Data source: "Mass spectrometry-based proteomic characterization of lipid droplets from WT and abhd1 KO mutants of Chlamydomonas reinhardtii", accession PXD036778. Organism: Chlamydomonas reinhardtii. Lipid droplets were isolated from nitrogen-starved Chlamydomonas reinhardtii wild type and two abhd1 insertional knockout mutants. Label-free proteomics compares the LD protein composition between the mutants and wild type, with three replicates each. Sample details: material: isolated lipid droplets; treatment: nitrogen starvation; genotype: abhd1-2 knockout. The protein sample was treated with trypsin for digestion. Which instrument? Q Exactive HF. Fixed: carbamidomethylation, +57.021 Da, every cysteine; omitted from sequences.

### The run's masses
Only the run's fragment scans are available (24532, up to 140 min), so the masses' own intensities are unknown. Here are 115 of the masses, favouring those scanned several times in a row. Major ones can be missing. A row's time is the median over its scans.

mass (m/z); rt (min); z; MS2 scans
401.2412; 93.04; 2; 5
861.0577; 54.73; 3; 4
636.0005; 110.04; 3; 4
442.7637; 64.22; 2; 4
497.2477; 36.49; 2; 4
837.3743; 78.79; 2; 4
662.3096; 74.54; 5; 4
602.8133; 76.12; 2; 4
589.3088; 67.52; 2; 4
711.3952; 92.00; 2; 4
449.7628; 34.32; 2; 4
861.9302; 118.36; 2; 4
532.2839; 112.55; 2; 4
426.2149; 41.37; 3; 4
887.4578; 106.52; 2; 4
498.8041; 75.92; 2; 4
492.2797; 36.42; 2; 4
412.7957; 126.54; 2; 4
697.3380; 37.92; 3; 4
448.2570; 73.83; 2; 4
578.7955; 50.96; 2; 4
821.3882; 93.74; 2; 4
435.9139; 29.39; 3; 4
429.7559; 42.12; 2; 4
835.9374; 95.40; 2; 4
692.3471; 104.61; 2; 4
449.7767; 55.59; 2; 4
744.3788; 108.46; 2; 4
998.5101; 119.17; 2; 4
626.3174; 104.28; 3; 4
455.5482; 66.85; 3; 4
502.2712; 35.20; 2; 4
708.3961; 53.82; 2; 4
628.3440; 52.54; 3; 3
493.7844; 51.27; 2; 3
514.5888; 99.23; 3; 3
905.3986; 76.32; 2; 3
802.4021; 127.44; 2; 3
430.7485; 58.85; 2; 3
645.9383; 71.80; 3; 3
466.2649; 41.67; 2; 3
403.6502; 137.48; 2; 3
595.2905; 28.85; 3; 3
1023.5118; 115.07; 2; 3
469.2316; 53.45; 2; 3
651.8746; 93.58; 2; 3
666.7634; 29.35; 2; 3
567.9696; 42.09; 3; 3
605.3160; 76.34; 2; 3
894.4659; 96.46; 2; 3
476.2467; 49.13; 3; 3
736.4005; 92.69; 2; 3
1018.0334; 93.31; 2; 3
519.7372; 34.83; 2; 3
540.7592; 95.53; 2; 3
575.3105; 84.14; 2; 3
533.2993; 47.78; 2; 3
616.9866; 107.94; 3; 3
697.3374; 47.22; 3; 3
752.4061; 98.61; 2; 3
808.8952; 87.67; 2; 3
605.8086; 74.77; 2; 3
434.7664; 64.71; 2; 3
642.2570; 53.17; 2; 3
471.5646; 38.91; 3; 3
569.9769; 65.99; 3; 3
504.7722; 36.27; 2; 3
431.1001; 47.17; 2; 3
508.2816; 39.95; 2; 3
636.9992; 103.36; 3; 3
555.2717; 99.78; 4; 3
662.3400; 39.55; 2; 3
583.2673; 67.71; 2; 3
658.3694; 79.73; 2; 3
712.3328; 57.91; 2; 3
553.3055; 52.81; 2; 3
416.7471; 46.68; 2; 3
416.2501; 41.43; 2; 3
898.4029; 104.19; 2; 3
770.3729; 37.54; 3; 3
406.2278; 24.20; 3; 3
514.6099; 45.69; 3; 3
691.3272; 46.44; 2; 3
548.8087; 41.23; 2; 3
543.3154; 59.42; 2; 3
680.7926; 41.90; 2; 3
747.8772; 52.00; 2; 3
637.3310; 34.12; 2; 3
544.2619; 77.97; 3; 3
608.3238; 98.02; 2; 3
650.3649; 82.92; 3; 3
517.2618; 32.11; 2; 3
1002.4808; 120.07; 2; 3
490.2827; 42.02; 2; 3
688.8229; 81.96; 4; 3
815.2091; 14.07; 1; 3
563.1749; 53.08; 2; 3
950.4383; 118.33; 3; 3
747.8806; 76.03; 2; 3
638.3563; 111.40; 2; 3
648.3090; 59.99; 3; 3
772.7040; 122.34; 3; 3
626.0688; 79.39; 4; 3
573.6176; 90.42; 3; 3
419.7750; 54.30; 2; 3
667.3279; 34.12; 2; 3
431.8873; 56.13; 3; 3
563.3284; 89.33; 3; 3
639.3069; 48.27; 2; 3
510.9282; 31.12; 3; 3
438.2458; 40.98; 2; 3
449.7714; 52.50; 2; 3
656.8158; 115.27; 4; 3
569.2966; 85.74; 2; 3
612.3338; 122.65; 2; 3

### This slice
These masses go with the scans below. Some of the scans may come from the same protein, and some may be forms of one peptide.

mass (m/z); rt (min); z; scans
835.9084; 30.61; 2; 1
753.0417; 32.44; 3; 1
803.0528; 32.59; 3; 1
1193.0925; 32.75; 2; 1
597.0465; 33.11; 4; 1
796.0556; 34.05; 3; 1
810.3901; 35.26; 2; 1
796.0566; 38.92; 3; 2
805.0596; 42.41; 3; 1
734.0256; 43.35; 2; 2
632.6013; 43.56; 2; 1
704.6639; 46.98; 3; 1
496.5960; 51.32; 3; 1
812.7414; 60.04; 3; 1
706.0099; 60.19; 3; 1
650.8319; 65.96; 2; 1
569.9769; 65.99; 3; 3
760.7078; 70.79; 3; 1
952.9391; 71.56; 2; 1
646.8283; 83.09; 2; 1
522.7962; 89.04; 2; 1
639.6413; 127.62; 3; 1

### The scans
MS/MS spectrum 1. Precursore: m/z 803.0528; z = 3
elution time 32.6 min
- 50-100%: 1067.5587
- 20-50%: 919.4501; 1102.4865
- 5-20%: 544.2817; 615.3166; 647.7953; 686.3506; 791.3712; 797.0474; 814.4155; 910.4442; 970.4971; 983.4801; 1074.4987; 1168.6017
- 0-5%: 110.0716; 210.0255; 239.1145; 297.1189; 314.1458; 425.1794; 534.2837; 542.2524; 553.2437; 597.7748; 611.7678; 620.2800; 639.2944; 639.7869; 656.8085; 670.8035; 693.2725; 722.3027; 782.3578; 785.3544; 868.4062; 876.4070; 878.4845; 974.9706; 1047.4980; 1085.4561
Fragment assignments: 544.28 -> y5; 615.32 -> y6; 686.35 -> y7; 814.42 -> y8; 970.50 -> y10; 1067.56 -> y11; 534.28 -> y11(2+); 1168.60 -> y12; 919.45 -> y19(2+); 983.48 -> y20(2+); 1047.50 -> y21(2+); 314.15 -> b3; 1102.49 -> b11; 620.28 -> b12(2+); 670.80 -> b13(2+); 910.44 -> y19-18(2+); 974.97 -> y20-17(2+); 297.12 -> b3-17; 425.18 -> b4-17; 553.24 -> b5-17; 791.37 -> b8-18; 1085.46 -> b11-17; 611.77 -> b12-17(2+); 1074.50 -> a11; 797.05 -> parent-18(3+); 239.11 -> internal-HT; 110.07 -> immonium H
Call: QGQQQPAAAAEHTPGVQAAPTGNR with a sodium ion in place of a proton (+21.982 Da); the site is not settled
P(correct): 40%
Source protein: Uncharacterized protein (CHLRE_06g278102v5, A0A2K3DNW4), if the peptide is right

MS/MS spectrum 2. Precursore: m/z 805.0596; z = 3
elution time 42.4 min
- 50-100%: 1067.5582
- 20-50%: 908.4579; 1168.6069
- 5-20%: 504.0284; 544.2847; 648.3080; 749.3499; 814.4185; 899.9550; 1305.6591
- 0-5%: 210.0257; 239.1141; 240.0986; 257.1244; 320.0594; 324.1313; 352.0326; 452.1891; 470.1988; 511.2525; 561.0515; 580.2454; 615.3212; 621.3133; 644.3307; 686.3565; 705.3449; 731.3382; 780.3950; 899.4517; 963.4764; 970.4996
Fragment assignments: 544.28 -> y5; 615.32 -> y6; 686.36 -> y7; 814.42 -> y8; 970.50 -> y10; 1067.56 -> y11; 1168.61 -> y12; 1305.66 -> y13; 908.46 -> y19(2+); 470.20 -> b4; 644.33 -> y13-18(2+); 899.45 -> y19-18(2+); 963.48 -> y20-18(2+); 324.13 -> b3-18; 452.19 -> b4-18; 580.25 -> b5-18; 239.11 -> internal-HT; 257.12 -> internal-QQ; 511.25 -> internal-PAAAAE
Call: (+27.99)-QGQQQPAAAAEHTPGVQAAPTGNR
P(correct): 35%
Source protein: Uncharacterized protein (CHLRE_06g278102v5, A0A2K3DNW4), if the peptide is right

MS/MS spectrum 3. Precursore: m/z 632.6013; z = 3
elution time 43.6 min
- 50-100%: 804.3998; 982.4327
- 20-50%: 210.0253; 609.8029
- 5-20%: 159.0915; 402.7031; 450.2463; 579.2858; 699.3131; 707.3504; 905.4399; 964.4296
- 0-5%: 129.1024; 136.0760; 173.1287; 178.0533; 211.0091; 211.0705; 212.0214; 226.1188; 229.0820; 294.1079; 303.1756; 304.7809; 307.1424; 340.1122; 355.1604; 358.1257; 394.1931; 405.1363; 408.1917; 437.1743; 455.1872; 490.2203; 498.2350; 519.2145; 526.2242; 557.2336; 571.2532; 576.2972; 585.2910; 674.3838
Fragment assignments: 307.14 -> y2; 408.19 -> y3; 571.25 -> y4; 699.31 -> y6; 982.43 -> y9; 129.10 -> y1-18; 964.43 -> y9-18; 226.12 -> internal-APG; 355.16 -> internal-APGE; 455.19 -> internal-SETH; 136.08 -> immonium Y; 159.09 -> immonium W
Call: DSWSETHAPGEAGYTCK
P(correct): 90%
Source protein: Endonuclease/exonuclease/phosphatase domain-containing protein (CHLRE_09g401145v5, A0A2K3DEZ7)

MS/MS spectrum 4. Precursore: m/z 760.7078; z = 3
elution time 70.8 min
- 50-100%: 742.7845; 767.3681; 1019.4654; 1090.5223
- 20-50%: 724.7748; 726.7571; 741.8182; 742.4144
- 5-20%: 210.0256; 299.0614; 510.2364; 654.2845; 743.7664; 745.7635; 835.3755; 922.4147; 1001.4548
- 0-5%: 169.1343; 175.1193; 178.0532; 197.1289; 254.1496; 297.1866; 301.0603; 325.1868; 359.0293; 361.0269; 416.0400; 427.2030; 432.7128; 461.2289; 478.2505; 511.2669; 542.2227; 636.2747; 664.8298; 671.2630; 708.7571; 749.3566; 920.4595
Fragment assignments: 478.25 -> y4; 835.38 -> y9; 922.41 -> y10; 1019.47 -> y11; 510.24 -> y11(2+); 654.28 -> b7; 767.37 -> b8; 432.71 -> b9(2+); 461.23 -> y4-17; 1001.45 -> y11-18; 636.27 -> b7-18; 749.36 -> b8-18; 169.13 -> internal-PV-28; 197.13 -> internal-PV; 254.15 -> internal-PVG; 325.19 -> internal-PVGA
Call: GHGDSSLLPVGAVAPSGGGADETTK
P(correct): 90%
Source protein: AB hydrolase-1 domain-containing protein (CHLRE_12g532200v5, A0A2K3D4X5)

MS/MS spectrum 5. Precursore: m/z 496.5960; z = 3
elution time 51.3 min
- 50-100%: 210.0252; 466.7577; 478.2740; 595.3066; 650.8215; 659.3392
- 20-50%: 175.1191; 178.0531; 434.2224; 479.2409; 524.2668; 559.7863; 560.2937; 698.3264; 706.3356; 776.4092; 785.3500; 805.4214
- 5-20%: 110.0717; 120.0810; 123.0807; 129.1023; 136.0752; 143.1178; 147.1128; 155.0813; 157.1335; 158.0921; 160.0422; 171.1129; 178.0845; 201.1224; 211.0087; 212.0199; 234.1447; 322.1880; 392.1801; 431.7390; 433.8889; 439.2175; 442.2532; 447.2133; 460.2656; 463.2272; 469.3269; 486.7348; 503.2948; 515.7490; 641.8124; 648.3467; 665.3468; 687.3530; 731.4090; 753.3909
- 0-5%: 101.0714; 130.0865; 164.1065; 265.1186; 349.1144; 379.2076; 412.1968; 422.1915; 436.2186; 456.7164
Fragment assignments: 175.12 -> y1; 648.35 -> y5; 466.76 -> y8(2+); 524.27 -> y9(2+); 559.79 -> y10(2+); 595.31 -> y11(2+); 659.34 -> y12(2+); 171.11 -> b2; 158.09 -> y1-17; 650.82 -> y12-17(2+); 143.12 -> a2; 101.07 -> immonium Q
Call: AVQAADAGRAW(+31.99)LAR
P(correct): 85%
Source protein: Uncharacterized protein (CHLRE_06g278102v5, A0A2K3DNW4)

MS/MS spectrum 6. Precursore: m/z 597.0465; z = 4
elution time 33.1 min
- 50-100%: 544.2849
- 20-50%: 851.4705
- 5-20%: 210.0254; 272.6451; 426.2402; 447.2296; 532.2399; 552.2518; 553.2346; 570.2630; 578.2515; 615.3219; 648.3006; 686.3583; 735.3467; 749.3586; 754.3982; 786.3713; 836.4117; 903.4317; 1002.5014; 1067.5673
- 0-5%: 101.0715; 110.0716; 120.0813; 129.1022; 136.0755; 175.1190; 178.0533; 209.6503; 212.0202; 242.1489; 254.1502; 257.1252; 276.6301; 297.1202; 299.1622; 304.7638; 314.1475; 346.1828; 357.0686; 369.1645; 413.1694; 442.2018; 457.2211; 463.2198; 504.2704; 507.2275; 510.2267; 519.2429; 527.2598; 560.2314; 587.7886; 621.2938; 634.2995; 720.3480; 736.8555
Fragment assignments: 175.12 -> y1; 346.18 -> y3; 447.23 -> y4; 544.28 -> y5; 272.65 -> y5(2+); 615.32 -> y6; 686.36 -> y7; 1067.57 -> y11; 314.15 -> b3; 442.20 -> b4; 570.26 -> b5; 736.86 -> b15(2+); 786.37 -> b16(2+); 527.26 -> y5-17; 299.16 -> y6-18(2+); 297.12 -> b3-17; 552.25 -> b5-18; 553.23 -> b5-17; 720.35 -> b7-18; 101.07 -> a1; 254.15 -> internal-PGV; 257.13 -> internal-QQ; 110.07 -> immonium H
Call: QGQQQPAAAAEHTPGVQAAPTGNR
P(correct): 99%
Source protein: Uncharacterized protein (CHLRE_06g278102v5, A0A2K3DNW4)

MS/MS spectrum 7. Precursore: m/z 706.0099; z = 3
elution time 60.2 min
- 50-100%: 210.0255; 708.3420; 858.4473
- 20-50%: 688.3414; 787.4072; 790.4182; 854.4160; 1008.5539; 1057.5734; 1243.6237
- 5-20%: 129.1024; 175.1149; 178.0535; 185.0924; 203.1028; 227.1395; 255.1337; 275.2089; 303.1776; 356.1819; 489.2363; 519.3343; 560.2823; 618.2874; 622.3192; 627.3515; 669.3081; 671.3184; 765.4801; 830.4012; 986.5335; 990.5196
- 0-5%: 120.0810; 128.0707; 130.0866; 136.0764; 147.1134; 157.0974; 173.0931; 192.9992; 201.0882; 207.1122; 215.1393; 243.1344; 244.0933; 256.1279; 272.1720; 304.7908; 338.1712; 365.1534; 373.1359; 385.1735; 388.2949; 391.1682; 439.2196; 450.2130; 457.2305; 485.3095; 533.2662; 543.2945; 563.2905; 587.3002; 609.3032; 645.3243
Fragment assignments: 303.18 -> y3; 489.24 -> y5; 560.28 -> y6; 688.34 -> y7; 787.41 -> y8; 858.45 -> y9; 986.53 -> y10; 1057.57 -> y11; 1243.62 -> y13; 622.32 -> y13(2+); 830.40 -> y17(2+); 255.13 -> b2; 356.18 -> b3; 457.23 -> b4; 671.32 -> y7-17; 338.17 -> b3-18; 439.22 -> b4-18; 669.31 -> b6-18; 227.14 -> a2; 173.09 -> internal-EA-28; 185.09 -> internal-TT-18; 201.09 -> internal-EA; 203.10 -> internal-TT; 244.09 -> internal-DAG; 373.14 -> internal-ADAD
Call: (+26.02)-VETTTEADADAKAVQAADAGR
P(correct): 85%
Source protein: Uncharacterized protein (CHLRE_06g278102v5, A0A2K3DNW4)

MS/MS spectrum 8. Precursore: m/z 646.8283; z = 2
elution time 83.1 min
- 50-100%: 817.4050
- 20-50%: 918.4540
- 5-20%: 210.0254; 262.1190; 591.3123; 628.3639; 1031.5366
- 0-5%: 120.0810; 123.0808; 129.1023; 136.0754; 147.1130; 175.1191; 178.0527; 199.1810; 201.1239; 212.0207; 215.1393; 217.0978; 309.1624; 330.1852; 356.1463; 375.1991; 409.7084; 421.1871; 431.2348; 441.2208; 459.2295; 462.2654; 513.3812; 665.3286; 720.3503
Fragment assignments: 175.12 -> y1; 462.27 -> y4; 591.31 -> y5; 720.35 -> y6; 817.41 -> y7; 918.45 -> y8; 1031.54 -> y9; 262.12 -> b2; 375.20 -> b3; 201.12 -> internal-LS; 215.14 -> internal-LT; 356.15 -> internal-PEE; 120.08 -> immonium F
Call: FNLTPEELSSR
P(correct): 99%
Source protein: Syntaxin 6 (CHLRE_06g290100v5, Q8S4W5)

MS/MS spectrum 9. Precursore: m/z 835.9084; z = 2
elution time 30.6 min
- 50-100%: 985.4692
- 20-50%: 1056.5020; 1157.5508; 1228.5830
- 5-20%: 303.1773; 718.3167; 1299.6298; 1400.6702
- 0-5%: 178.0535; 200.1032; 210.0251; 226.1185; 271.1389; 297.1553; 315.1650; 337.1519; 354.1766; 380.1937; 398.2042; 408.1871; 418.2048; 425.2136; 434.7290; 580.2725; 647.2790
Fragment assignments: 303.18 -> y3; 418.20 -> y4; 647.28 -> y7; 718.32 -> y8; 985.47 -> y11; 1056.50 -> y12; 1157.55 -> y13; 1228.58 -> y14; 1299.63 -> y15; 1400.67 -> y16; 200.10 -> b2; 271.14 -> b3; 354.18 -> b4-18; 425.21 -> b5-18; 315.17 -> internal-AATA
Call: QAATAATAPAVAGGDDGAR
P(correct): 99%
Source protein: DUF1538 domain-containing protein (CHLRE_13g588271v5, A0A2K3D0W3)

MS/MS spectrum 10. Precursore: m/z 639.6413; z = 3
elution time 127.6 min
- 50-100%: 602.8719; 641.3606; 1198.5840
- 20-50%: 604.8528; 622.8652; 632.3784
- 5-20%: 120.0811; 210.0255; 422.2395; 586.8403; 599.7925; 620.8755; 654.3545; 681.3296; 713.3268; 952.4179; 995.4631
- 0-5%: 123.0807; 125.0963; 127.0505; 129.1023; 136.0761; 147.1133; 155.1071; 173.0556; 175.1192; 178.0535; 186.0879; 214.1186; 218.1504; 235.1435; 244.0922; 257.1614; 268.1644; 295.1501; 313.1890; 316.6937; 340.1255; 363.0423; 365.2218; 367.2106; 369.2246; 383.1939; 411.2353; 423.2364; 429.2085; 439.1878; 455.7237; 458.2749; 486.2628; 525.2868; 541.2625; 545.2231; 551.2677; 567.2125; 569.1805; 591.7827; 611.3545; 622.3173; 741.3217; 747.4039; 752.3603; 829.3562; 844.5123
Fragment assignments: no assignments
Call: no peptide assigned

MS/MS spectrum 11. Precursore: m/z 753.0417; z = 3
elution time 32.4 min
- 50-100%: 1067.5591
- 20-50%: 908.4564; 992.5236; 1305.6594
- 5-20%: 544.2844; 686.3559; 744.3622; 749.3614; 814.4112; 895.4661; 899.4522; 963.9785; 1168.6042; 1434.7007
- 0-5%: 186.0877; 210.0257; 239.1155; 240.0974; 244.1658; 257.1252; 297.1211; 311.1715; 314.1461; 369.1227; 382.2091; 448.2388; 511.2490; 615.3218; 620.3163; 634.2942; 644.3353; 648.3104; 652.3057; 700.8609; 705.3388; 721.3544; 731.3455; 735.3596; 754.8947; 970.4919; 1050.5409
Relative to scan 6, the neutral mass is about 128.05 Da lighter. The peaks in common include that scan's y5, y6, y7 and y11. Moved by the same mass: that scan's b3 to 186.09 (b2 here), b4 to 314.15 (b3 here).
Fragment assignments: 544.28 -> y5; 615.32 -> y6; 686.36 -> y7; 814.41 -> y8; 970.49 -> y10; 1067.56 -> y11; 1168.60 -> y12; 1305.66 -> y13; 1434.70 -> y14; 908.46 -> y19(2+); 186.09 -> b2; 314.15 -> b3; 895.47 -> y9-18; 448.24 -> y9-18(2+); 1050.54 -> y11-17; 644.34 -> y13-18(2+); 744.36 -> y15-18(2+); 899.45 -> y19-18(2+); 963.98 -> y20-17(2+); 297.12 -> b3-17; 239.12 -> internal-HT; 257.13 -> internal-QQ; 311.17 -> internal-PAAA; 382.21 -> internal-PGVQ; 511.25 -> internal-PAAAAE
Call: GQQQPAAAAEHTPGVQAAPTGNR
P(correct): 99%
Source protein: Uncharacterized protein (CHLRE_06g278102v5, A0A2K3DNW4)

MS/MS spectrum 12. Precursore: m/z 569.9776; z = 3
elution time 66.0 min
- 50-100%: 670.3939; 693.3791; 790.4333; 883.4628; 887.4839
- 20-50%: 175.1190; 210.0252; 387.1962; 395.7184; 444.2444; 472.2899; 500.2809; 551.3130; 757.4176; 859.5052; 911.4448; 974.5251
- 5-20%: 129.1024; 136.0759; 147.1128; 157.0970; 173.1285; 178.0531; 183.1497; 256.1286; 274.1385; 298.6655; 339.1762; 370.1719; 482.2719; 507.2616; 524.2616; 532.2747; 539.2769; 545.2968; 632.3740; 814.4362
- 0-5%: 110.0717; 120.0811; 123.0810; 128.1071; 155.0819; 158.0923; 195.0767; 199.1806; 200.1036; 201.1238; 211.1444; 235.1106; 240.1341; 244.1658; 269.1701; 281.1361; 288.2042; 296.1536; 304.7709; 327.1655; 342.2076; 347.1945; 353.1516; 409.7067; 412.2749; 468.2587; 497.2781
Fragment assignments: 175.12 -> y1; 298.67 -> y6(2+); 693.38 -> y7; 347.19 -> y7(2+); 790.43 -> y8; 395.72 -> y8(2+); 887.48 -> y9; 444.24 -> y9(2+); 974.53 -> y10; 274.14 -> b3; 158.09 -> y1-17; 256.13 -> b3-18; 110.07 -> immonium H; 136.08 -> immonium Y
Call: SSVLLAYSPPPHAAAAR
P(correct): 90%
Source protein: Uncharacterized protein (CHLRE_08g358552v5, A0A2K3DG91)

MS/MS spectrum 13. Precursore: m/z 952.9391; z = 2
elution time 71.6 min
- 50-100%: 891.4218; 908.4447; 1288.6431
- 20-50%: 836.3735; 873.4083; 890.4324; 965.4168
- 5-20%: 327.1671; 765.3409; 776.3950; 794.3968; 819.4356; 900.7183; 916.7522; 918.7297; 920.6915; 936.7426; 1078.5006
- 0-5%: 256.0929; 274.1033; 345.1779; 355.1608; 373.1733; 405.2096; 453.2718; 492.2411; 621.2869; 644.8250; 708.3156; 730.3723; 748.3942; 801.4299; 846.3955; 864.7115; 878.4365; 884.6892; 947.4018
Fragment assignments: 405.21 -> y5; 492.24 -> y6; 621.29 -> y7; 708.32 -> y8; 765.34 -> y9; 836.37 -> y10; 965.42 -> y11; 1078.50 -> y12; 1288.64 -> y14; 644.83 -> y14(2+); 274.10 -> b3; 373.17 -> b4; 947.40 -> y11-18; 256.09 -> b3-18; 355.16 -> b4-18; 345.18 -> a4; 453.27 -> internal-PLLE
Call: ESGVEDPLLEAGSESGGGSK
P(correct): 99%
Source protein: EamA domain-containing protein (CHLRE_16g689423v5, A0A2K3CW80)

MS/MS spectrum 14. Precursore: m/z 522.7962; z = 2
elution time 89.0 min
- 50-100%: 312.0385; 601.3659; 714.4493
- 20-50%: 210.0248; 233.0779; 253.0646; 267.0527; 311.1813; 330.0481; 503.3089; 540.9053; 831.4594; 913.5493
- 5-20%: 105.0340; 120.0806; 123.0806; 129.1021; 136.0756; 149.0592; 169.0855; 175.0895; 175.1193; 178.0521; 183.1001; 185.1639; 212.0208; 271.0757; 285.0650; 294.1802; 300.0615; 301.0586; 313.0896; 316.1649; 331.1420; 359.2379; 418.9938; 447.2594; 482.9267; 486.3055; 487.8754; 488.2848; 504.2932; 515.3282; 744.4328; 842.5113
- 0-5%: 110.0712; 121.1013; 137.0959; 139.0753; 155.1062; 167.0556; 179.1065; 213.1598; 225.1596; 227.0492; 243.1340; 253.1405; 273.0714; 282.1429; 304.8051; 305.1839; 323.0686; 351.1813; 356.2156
Fragment assignments: 175.12 -> y1; 359.24 -> y3; 488.28 -> y4; 601.37 -> y5; 714.45 -> y6; 842.51 -> y7; 913.55 -> y8; 331.14 -> b3; 175.09 -> a2; 356.22 -> internal-ILE
Call: MAQILELAR
P(correct): 99%
Source protein: Endonuclease/exonuclease/phosphatase domain-containing protein (CHLRE_09g401145v5, A0A2K3DEZ7)

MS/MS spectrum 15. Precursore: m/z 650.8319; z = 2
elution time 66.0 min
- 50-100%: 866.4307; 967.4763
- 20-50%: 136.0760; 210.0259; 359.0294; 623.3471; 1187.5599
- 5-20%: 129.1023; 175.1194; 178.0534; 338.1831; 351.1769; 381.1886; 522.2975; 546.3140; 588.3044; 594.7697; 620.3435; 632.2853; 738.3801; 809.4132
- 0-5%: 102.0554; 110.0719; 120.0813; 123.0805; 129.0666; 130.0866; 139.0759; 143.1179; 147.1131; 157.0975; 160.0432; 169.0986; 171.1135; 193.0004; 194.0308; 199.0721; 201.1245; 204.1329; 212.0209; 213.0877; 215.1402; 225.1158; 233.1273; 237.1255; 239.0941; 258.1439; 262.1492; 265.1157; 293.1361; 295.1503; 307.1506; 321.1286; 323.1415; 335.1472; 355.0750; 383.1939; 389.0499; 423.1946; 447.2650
Fragment assignments: 175.12 -> y1; 338.18 -> y2; 522.30 -> y4; 623.35 -> y5; 738.38 -> y6; 809.41 -> y7; 866.43 -> y8; 967.48 -> y9; 1187.56 -> y11; 171.11 -> b2; 143.12 -> a2; 129.07 -> internal-GA; 215.14 -> internal-TI; 265.12 -> internal-YT; 136.08 -> immonium Y
Call: LGYTGADTIAYR
P(correct): 99%
Source protein: Pyruvate kinase (CHLRE_03g144847v5, A0A2K3DV78)

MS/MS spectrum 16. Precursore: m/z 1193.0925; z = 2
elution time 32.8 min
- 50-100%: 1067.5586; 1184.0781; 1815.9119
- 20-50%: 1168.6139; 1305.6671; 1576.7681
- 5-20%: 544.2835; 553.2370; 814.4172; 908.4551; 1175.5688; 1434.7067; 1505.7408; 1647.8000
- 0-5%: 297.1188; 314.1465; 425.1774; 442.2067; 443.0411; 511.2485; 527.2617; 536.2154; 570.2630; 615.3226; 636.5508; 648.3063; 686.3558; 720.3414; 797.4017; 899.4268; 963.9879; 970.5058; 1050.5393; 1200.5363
The same neutral mass as scan 6, at another charge and at about the same time. Shared peaks include that scan's b3, b4, b5, y5, y6, y7 and y11.
Fragment assignments: 544.28 -> y5; 615.32 -> y6; 686.36 -> y7; 814.42 -> y8; 970.51 -> y10; 1067.56 -> y11; 1168.61 -> y12; 1305.67 -> y13; 1434.71 -> y14; 1505.74 -> y15; 1576.77 -> y16; 1647.80 -> y17; 1815.91 -> y19; 908.46 -> y19(2+); 314.15 -> b3; 442.21 -> b4; 570.26 -> b5; 527.26 -> y5-17; 797.40 -> y8-17; 1050.54 -> y11-17; 963.99 -> y20-17(2+); 297.12 -> b3-17; 425.18 -> b4-17; 553.24 -> b5-17; 720.34 -> b7-18; 1200.54 -> b12-17; 1184.08 -> parent-18(2+); 511.25 -> internal-PAAAAE
Call: QGQQQPAAAAEHTPGVQAAPTGNR
P(correct): 90%
Source protein: Uncharacterized protein (CHLRE_06g278102v5, A0A2K3DNW4)

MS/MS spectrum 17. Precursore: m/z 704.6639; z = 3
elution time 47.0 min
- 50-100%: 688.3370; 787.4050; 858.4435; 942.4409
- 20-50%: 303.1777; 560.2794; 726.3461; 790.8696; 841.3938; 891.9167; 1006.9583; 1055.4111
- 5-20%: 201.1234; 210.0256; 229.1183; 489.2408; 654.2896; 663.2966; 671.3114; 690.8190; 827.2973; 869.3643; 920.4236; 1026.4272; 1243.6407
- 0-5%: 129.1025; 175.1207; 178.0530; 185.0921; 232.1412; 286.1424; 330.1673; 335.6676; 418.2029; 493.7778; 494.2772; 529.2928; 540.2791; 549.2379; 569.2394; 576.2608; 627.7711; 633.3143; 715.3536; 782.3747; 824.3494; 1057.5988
Against scan 7, this peptide measures about 4.04 Da lighter. Shared peaks include scan 7's y3, y5, y6, y7, y8, y9 and y13.
Fragment assignments: 175.12 -> y1; 232.14 -> y2; 303.18 -> y3; 418.20 -> y4; 489.24 -> y5; 560.28 -> y6; 688.34 -> y7; 787.41 -> y8; 858.44 -> y9; 493.78 -> y10(2+); 529.29 -> y11(2+); 1243.64 -> y13; 690.82 -> y14(2+); 726.35 -> y15(2+); 790.87 -> y16(2+); 841.39 -> y17(2+); 891.92 -> y18(2+); 942.44 -> y19(2+); 1006.96 -> y20(2+); 229.12 -> b2; 330.17 -> b3; 1055.41 -> b10; 627.77 -> b12(2+); 663.30 -> b13(2+); 671.31 -> y7-17; 335.67 -> y7-18(2+); 654.29 -> b13-18(2+); 201.12 -> a2
Call: VETTTEADADAKAVQAADAGR and a sodium ion in place of a proton (+21.982 Da), position not fixed by the fragments
P(correct): 90%
Source protein: Uncharacterized protein (CHLRE_06g278102v5, A0A2K3DNW4)

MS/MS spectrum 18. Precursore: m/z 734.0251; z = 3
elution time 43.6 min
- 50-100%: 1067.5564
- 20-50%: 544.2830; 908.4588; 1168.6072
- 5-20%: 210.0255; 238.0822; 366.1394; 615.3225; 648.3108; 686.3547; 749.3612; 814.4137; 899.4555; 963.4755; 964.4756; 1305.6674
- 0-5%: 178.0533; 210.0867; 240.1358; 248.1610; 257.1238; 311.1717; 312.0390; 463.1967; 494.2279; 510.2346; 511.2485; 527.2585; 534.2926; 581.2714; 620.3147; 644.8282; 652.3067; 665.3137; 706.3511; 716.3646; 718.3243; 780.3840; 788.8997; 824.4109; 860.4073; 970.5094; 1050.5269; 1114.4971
Against scan 11, the neutral mass is about 57.05 Da lighter. Recurring here: that scan's y6, y7, y8, y10, y11, y12, y13 and y19(2+).
Fragment assignments: 544.28 -> y5; 615.32 -> y6; 686.35 -> y7; 814.41 -> y8; 970.51 -> y10; 1067.56 -> y11; 534.29 -> y11(2+); 1168.61 -> y12; 1305.67 -> y13; 788.90 -> y16(2+); 824.41 -> y17(2+); 908.46 -> y19(2+); 257.12 -> b2; 527.26 -> y5-17; 1050.53 -> y11-17; 644.83 -> y13-17(2+); 780.38 -> y16-17(2+); 899.46 -> y19-18(2+); 963.48 -> y20-18(2+); 749.36 -> b8-17; 240.14 -> internal-PAA; 311.17 -> internal-PAAA; 511.25 -> internal-PAAAAE
Call: QQQPAAAAEHTPGVQAAPTGNR
P(correct): 90%
Source protein: Uncharacterized protein (CHLRE_06g278102v5, A0A2K3DNW4)

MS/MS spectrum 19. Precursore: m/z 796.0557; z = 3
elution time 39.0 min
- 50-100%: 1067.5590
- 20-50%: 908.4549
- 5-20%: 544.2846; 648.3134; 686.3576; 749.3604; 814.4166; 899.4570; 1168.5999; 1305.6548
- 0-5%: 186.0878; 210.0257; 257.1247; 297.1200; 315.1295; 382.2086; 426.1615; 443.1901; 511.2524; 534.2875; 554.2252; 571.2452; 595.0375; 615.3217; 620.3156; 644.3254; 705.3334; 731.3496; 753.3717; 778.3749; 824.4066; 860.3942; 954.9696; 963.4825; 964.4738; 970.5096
Relative to scan 16, the neutral mass is about 0.97 Da heavier. Recurring here: scan 16's y6, y7, y8, y10, y11, y12, y13 and y19(2+). Shifted by that mass: scan 16's b3 to 315.13, b4 to 443.19, b5 to 571.25.
Fragment assignments: 544.28 -> y5; 615.32 -> y6; 686.36 -> y7; 814.42 -> y8; 970.51 -> y10; 1067.56 -> y11; 534.29 -> y11(2+); 1168.60 -> y12; 1305.65 -> y13; 753.37 -> y15(2+); 824.41 -> y17(2+); 908.45 -> y19(2+); 186.09 -> b2; 315.13 -> b3; 443.19 -> b4; 571.25 -> b5; 644.33 -> y13-18(2+); 899.46 -> y19-18(2+); 963.48 -> y20-18(2+); 297.12 -> b3-18; 426.16 -> b4-17; 554.23 -> b5-17; 778.37 -> b16-17(2+); 257.12 -> internal-QQ; 382.21 -> internal-PGVQ; 511.25 -> internal-PAAAAE
Call: QGQ(+0.98)QQPAAAAEHTPGVQAAPTGNR
P(correct): 80%
Lower-ranked matches: Q(+0.98)GQQQPAAAAEHTPGVQAAPTGNR (prob. 10%); QGQQ(+0.98)QPAAAAEHTPGVQAAPTGNR (prob. 10%)
The peaks do not settle the modification site.
Source protein: Uncharacterized protein (CHLRE_06g278102v5, A0A2K3DNW4)

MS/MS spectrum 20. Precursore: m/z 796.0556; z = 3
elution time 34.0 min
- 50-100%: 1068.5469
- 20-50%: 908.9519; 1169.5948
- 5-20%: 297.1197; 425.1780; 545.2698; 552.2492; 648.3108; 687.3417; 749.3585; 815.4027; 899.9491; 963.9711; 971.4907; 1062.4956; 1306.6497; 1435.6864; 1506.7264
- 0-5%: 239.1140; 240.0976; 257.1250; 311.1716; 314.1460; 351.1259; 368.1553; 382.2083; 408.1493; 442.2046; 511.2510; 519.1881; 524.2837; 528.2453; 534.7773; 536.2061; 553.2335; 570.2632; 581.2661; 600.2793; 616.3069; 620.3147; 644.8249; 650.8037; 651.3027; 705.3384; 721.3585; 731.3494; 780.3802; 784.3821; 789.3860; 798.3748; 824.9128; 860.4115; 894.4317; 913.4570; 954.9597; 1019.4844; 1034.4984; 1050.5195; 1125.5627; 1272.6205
Relative to scan 16, the neutral mass is about 0.97 Da heavier. Recurring here: that scan's b3, b4 and b5. Moved by the same mass: scan 16's y5 to 545.27, y6 to 616.31, y7 to 687.34, y8 to 815.40, y10 to 971.49.
Fragment assignments: 545.27 -> y5; 616.31 -> y6; 687.34 -> y7; 815.40 -> y8; 971.49 -> y10; 1068.55 -> y11; 534.78 -> y11(2+); 1169.59 -> y12; 1306.65 -> y13; 1435.69 -> y14; 1506.73 -> y15; 789.39 -> y16(2+); 824.91 -> y17(2+); 860.41 -> y18(2+); 908.95 -> y19(2+); 314.15 -> b3; 442.20 -> b4; 570.26 -> b5; 528.25 -> y5-17; 798.37 -> y8-17; 1050.52 -> y11-18; 644.82 -> y13-18(2+); 780.38 -> y16-18(2+); 899.95 -> y19-18(2+); 963.97 -> y20-18(2+); 297.12 -> b3-17; 425.18 -> b4-17; 552.25 -> b5-18; 553.23 -> b5-17; 1062.50 -> b11-18; 600.28 -> b12-18(2+); 650.80 -> b13-18(2+); 651.30 -> b13-17(2+); 239.11 -> internal-HT; 257.13 -> internal-QQ; 311.17 -> internal-PAAA; 368.16 -> internal-EHT; 382.21 -> internal-PGVQ; 511.25 -> internal-PAAAAE; 524.28 -> internal-PGVQAA
Call: QGQQQPAAAAEHTPGVQAAPTGN(+0.98)R
P(correct): 90%
Source protein: Uncharacterized protein (CHLRE_06g278102v5, A0A2K3DNW4)

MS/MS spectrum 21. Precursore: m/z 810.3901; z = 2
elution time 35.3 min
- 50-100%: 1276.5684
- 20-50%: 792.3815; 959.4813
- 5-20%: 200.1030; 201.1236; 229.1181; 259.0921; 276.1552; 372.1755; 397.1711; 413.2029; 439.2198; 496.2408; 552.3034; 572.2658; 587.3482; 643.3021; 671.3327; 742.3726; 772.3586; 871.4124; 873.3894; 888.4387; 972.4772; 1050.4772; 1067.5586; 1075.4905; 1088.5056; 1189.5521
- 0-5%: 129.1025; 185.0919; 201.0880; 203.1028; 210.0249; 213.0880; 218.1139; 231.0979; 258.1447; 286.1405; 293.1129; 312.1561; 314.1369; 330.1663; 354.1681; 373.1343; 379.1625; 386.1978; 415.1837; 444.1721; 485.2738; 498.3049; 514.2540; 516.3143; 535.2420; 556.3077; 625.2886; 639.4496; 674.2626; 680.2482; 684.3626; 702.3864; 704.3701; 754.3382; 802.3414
Fragment assignments: 218.11 -> y2; 516.31 -> y5; 587.35 -> y6; 702.39 -> y7; 888.44 -> y9; 959.48 -> y10; 1088.51 -> y11; 1189.55 -> y12; 229.12 -> b2; 330.17 -> b3; 200.10 -> y2-18; 201.09 -> y2-17; 684.36 -> y7-18; 871.41 -> y9-17; 312.16 -> b3-18; 413.20 -> b4-18; 514.25 -> b5-18; 643.30 -> b6-18; 201.12 -> a2; 373.13 -> internal-ADAD
Call: VETTTEADADAKAVQA
P(correct): 99%
Source protein: Uncharacterized protein (CHLRE_06g278102v5, A0A2K3DNW4)

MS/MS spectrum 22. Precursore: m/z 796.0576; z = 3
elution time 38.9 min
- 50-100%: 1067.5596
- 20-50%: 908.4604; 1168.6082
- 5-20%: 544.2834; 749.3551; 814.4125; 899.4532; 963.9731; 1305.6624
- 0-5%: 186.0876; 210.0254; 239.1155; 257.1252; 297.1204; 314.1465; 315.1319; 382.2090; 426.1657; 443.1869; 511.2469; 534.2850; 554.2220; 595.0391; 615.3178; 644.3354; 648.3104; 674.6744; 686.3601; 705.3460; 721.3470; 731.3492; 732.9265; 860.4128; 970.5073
Compared with scan 16, this peptide measures about 0.98 Da heavier. The peaks in common include scan 16's y6, y7, y8, y10, y11, y12, y13 and y19(2+). Shifted by that mass: scan 16's b4 to 443.19.
Fragment assignments: 544.28 -> y5; 615.32 -> y6; 686.36 -> y7; 814.41 -> y8; 970.51 -> y10; 1067.56 -> y11; 534.29 -> y11(2+); 1168.61 -> y12; 1305.66 -> y13; 908.46 -> y19(2+); 186.09 -> b2; 314.15 -> b3; 443.19 -> b4; 644.34 -> y13-18(2+); 899.45 -> y19-18(2+); 963.97 -> y20-17(2+); 297.12 -> b3-17; 426.17 -> b4-17; 554.22 -> b5-17; 239.12 -> internal-HT; 315.13 -> internal-GQQ(+0.98); 382.21 -> internal-PGVQ
Call: QGQQ(+0.98)QPAAAAEHTPGVQAAPTGNR
P(correct): 55%
Lower-ranked matches: QGQ(+0.98)QQPAAAAEHTPGVQAAPTGNR (prob. 35%)
The peaks do not settle the modification site.
Source protein: Uncharacterized protein (CHLRE_06g278102v5, A0A2K3DNW4)

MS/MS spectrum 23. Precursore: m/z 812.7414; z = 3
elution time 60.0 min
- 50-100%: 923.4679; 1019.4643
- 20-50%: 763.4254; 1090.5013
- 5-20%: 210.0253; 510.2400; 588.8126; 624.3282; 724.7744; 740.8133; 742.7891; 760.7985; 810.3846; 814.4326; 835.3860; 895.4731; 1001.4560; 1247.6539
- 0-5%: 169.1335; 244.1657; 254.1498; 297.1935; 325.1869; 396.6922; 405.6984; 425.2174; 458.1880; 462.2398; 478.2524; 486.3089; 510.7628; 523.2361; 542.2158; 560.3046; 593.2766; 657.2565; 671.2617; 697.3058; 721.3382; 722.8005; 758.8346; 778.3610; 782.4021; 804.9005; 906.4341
Against scan 4, the neutral mass is about 156.10 Da heavier. Recurring here: scan 4's y4, y9, y11 and y11(2+). Shifted by that mass, divided by the ion's charge: that scan's b7 to 810.38 (b8 here), b8 to 923.47 (b9 here), b9(2+) to 510.76 (b10(2+) here).
Fragment assignments: 478.25 -> y4; 593.28 -> y5; 721.34 -> y7; 778.36 -> y8; 835.39 -> y9; 1019.46 -> y11; 510.24 -> y11(2+); 1090.50 -> y12; 523.24 -> b5; 697.31 -> b7; 810.38 -> b8; 405.70 -> b8(2+); 923.47 -> b9; 462.24 -> b9(2+); 510.76 -> b10(2+); 560.30 -> b11(2+); 588.81 -> b12(2+); 1247.65 -> b13; 624.33 -> b13(2+); 1001.46 -> y11-18; 396.69 -> b8-18(2+); 906.43 -> b9-17; 895.47 -> a9; 254.15 -> internal-PVG; 325.19 -> internal-PVGA
Call: RGHGDSSLLPVGAVAPSGGGADETTK
P(correct): 99%
Source protein: AB hydrolase-1 domain-containing protein (CHLRE_12g532200v5, A0A2K3D4X5)

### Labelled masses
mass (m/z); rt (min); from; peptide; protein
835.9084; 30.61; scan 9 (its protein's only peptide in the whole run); QAATAATAPAVAGGDDGAR; DUF1538 domain-containing protein (A0A2K3D0W3) (rests on one peptide)
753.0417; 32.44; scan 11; GQQQPAAAAEHTPGVQAAPTGNR; Uncharacterized protein (A0A2K3DNW4)
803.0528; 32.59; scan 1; QGQQQPAAAAEHTPGVQAAPTGNR + a sodium ion in place of a proton (+21.982 Da) (site open) (only a guess); Uncharacterized protein (A0A2K3DNW4), if the peptide is right
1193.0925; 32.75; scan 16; QGQQQPAAAAEHTPGVQAAPTGNR; Uncharacterized protein (A0A2K3DNW4)
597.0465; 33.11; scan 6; QGQQQPAAAAEHTPGVQAAPTGNR; Uncharacterized protein (A0A2K3DNW4)
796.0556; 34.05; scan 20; QGQQQPAAAAEHTPGVQAAPTGN(+0.98)R; Uncharacterized protein (A0A2K3DNW4)
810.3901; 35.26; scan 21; VETTTEADADAKAVQA; Uncharacterized protein (A0A2K3DNW4)
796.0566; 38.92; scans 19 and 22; QGQ(+0.98)QQPAAAAEHTPGVQAAPTGNR (site uncertain); Uncharacterized protein (A0A2K3DNW4)
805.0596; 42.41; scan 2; (+27.99)-QGQQQPAAAAEHTPGVQAAPTGNR (only a guess); Uncharacterized protein (A0A2K3DNW4), if the peptide is right
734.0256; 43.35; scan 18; QQQPAAAAEHTPGVQAAPTGNR; Uncharacterized protein (A0A2K3DNW4)
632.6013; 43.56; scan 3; DSWSETHAPGEAGYTCK; Endonuclease/exonuclease/phosphatase domain-containing protein (A0A2K3DEZ7)
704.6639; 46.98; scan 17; VETTTEADADAKAVQAADAGR, carrying a sodium ion in place of a proton (+21.982 Da) at an undetermined site; Uncharacterized protein (A0A2K3DNW4)
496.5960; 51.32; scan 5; AVQAADAGRAW(+31.99)LAR; Uncharacterized protein (A0A2K3DNW4)
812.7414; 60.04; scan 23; RGHGDSSLLPVGAVAPSGGGADETTK; AB hydrolase-1 domain-containing protein (A0A2K3D4X5)
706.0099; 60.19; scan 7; (+26.02)-VETTTEADADAKAVQAADAGR; Uncharacterized protein (A0A2K3DNW4)
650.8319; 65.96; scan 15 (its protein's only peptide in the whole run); LGYTGADTIAYR; Pyruvate kinase (A0A2K3DV78) (rests on one peptide)
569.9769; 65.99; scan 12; SSVLLAYSPPPHAAAAR; Uncharacterized protein (A0A2K3DG91)
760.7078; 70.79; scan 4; GHGDSSLLPVGAVAPSGGGADETTK; AB hydrolase-1 domain-containing protein (A0A2K3D4X5)
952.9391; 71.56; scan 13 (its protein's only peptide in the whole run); ESGVEDPLLEAGSESGGGSK; EamA domain-containing protein (A0A2K3CW80) (rests on one peptide)
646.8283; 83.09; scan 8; FNLTPEELSSR; Syntaxin 6 (Q8S4W5)
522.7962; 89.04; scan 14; MAQILELAR; Endonuclease/exonuclease/phosphatase domain-containing protein (A0A2K3DEZ7)
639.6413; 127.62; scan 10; unlabelled; -

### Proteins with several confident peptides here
- Scans 3 and 14: 2 peptides of Endonuclease/exonuclease/phosphatase domain-containing protein (CHLRE_09g401145v5, A0A2K3DEZ7). These scans cover residues 168-176 and 217-233 of its 458 residues.
- Scans 4 and 23: 2 peptides of AB hydrolase-1 domain-containing protein (CHLRE_12g532200v5, A0A2K3D4X5). These scans cover residues 19-44 of its 668 residues.
- Scans 5, 6, 7, 11, 16, 17, 18, 19, 20, 21 and 22: 6 peptides of Uncharacterized protein (CHLRE_06g278102v5, A0A2K3DNW4). These scans cover residues 143-192 of its 317 residues. Scans 1 and 2 may belong here too.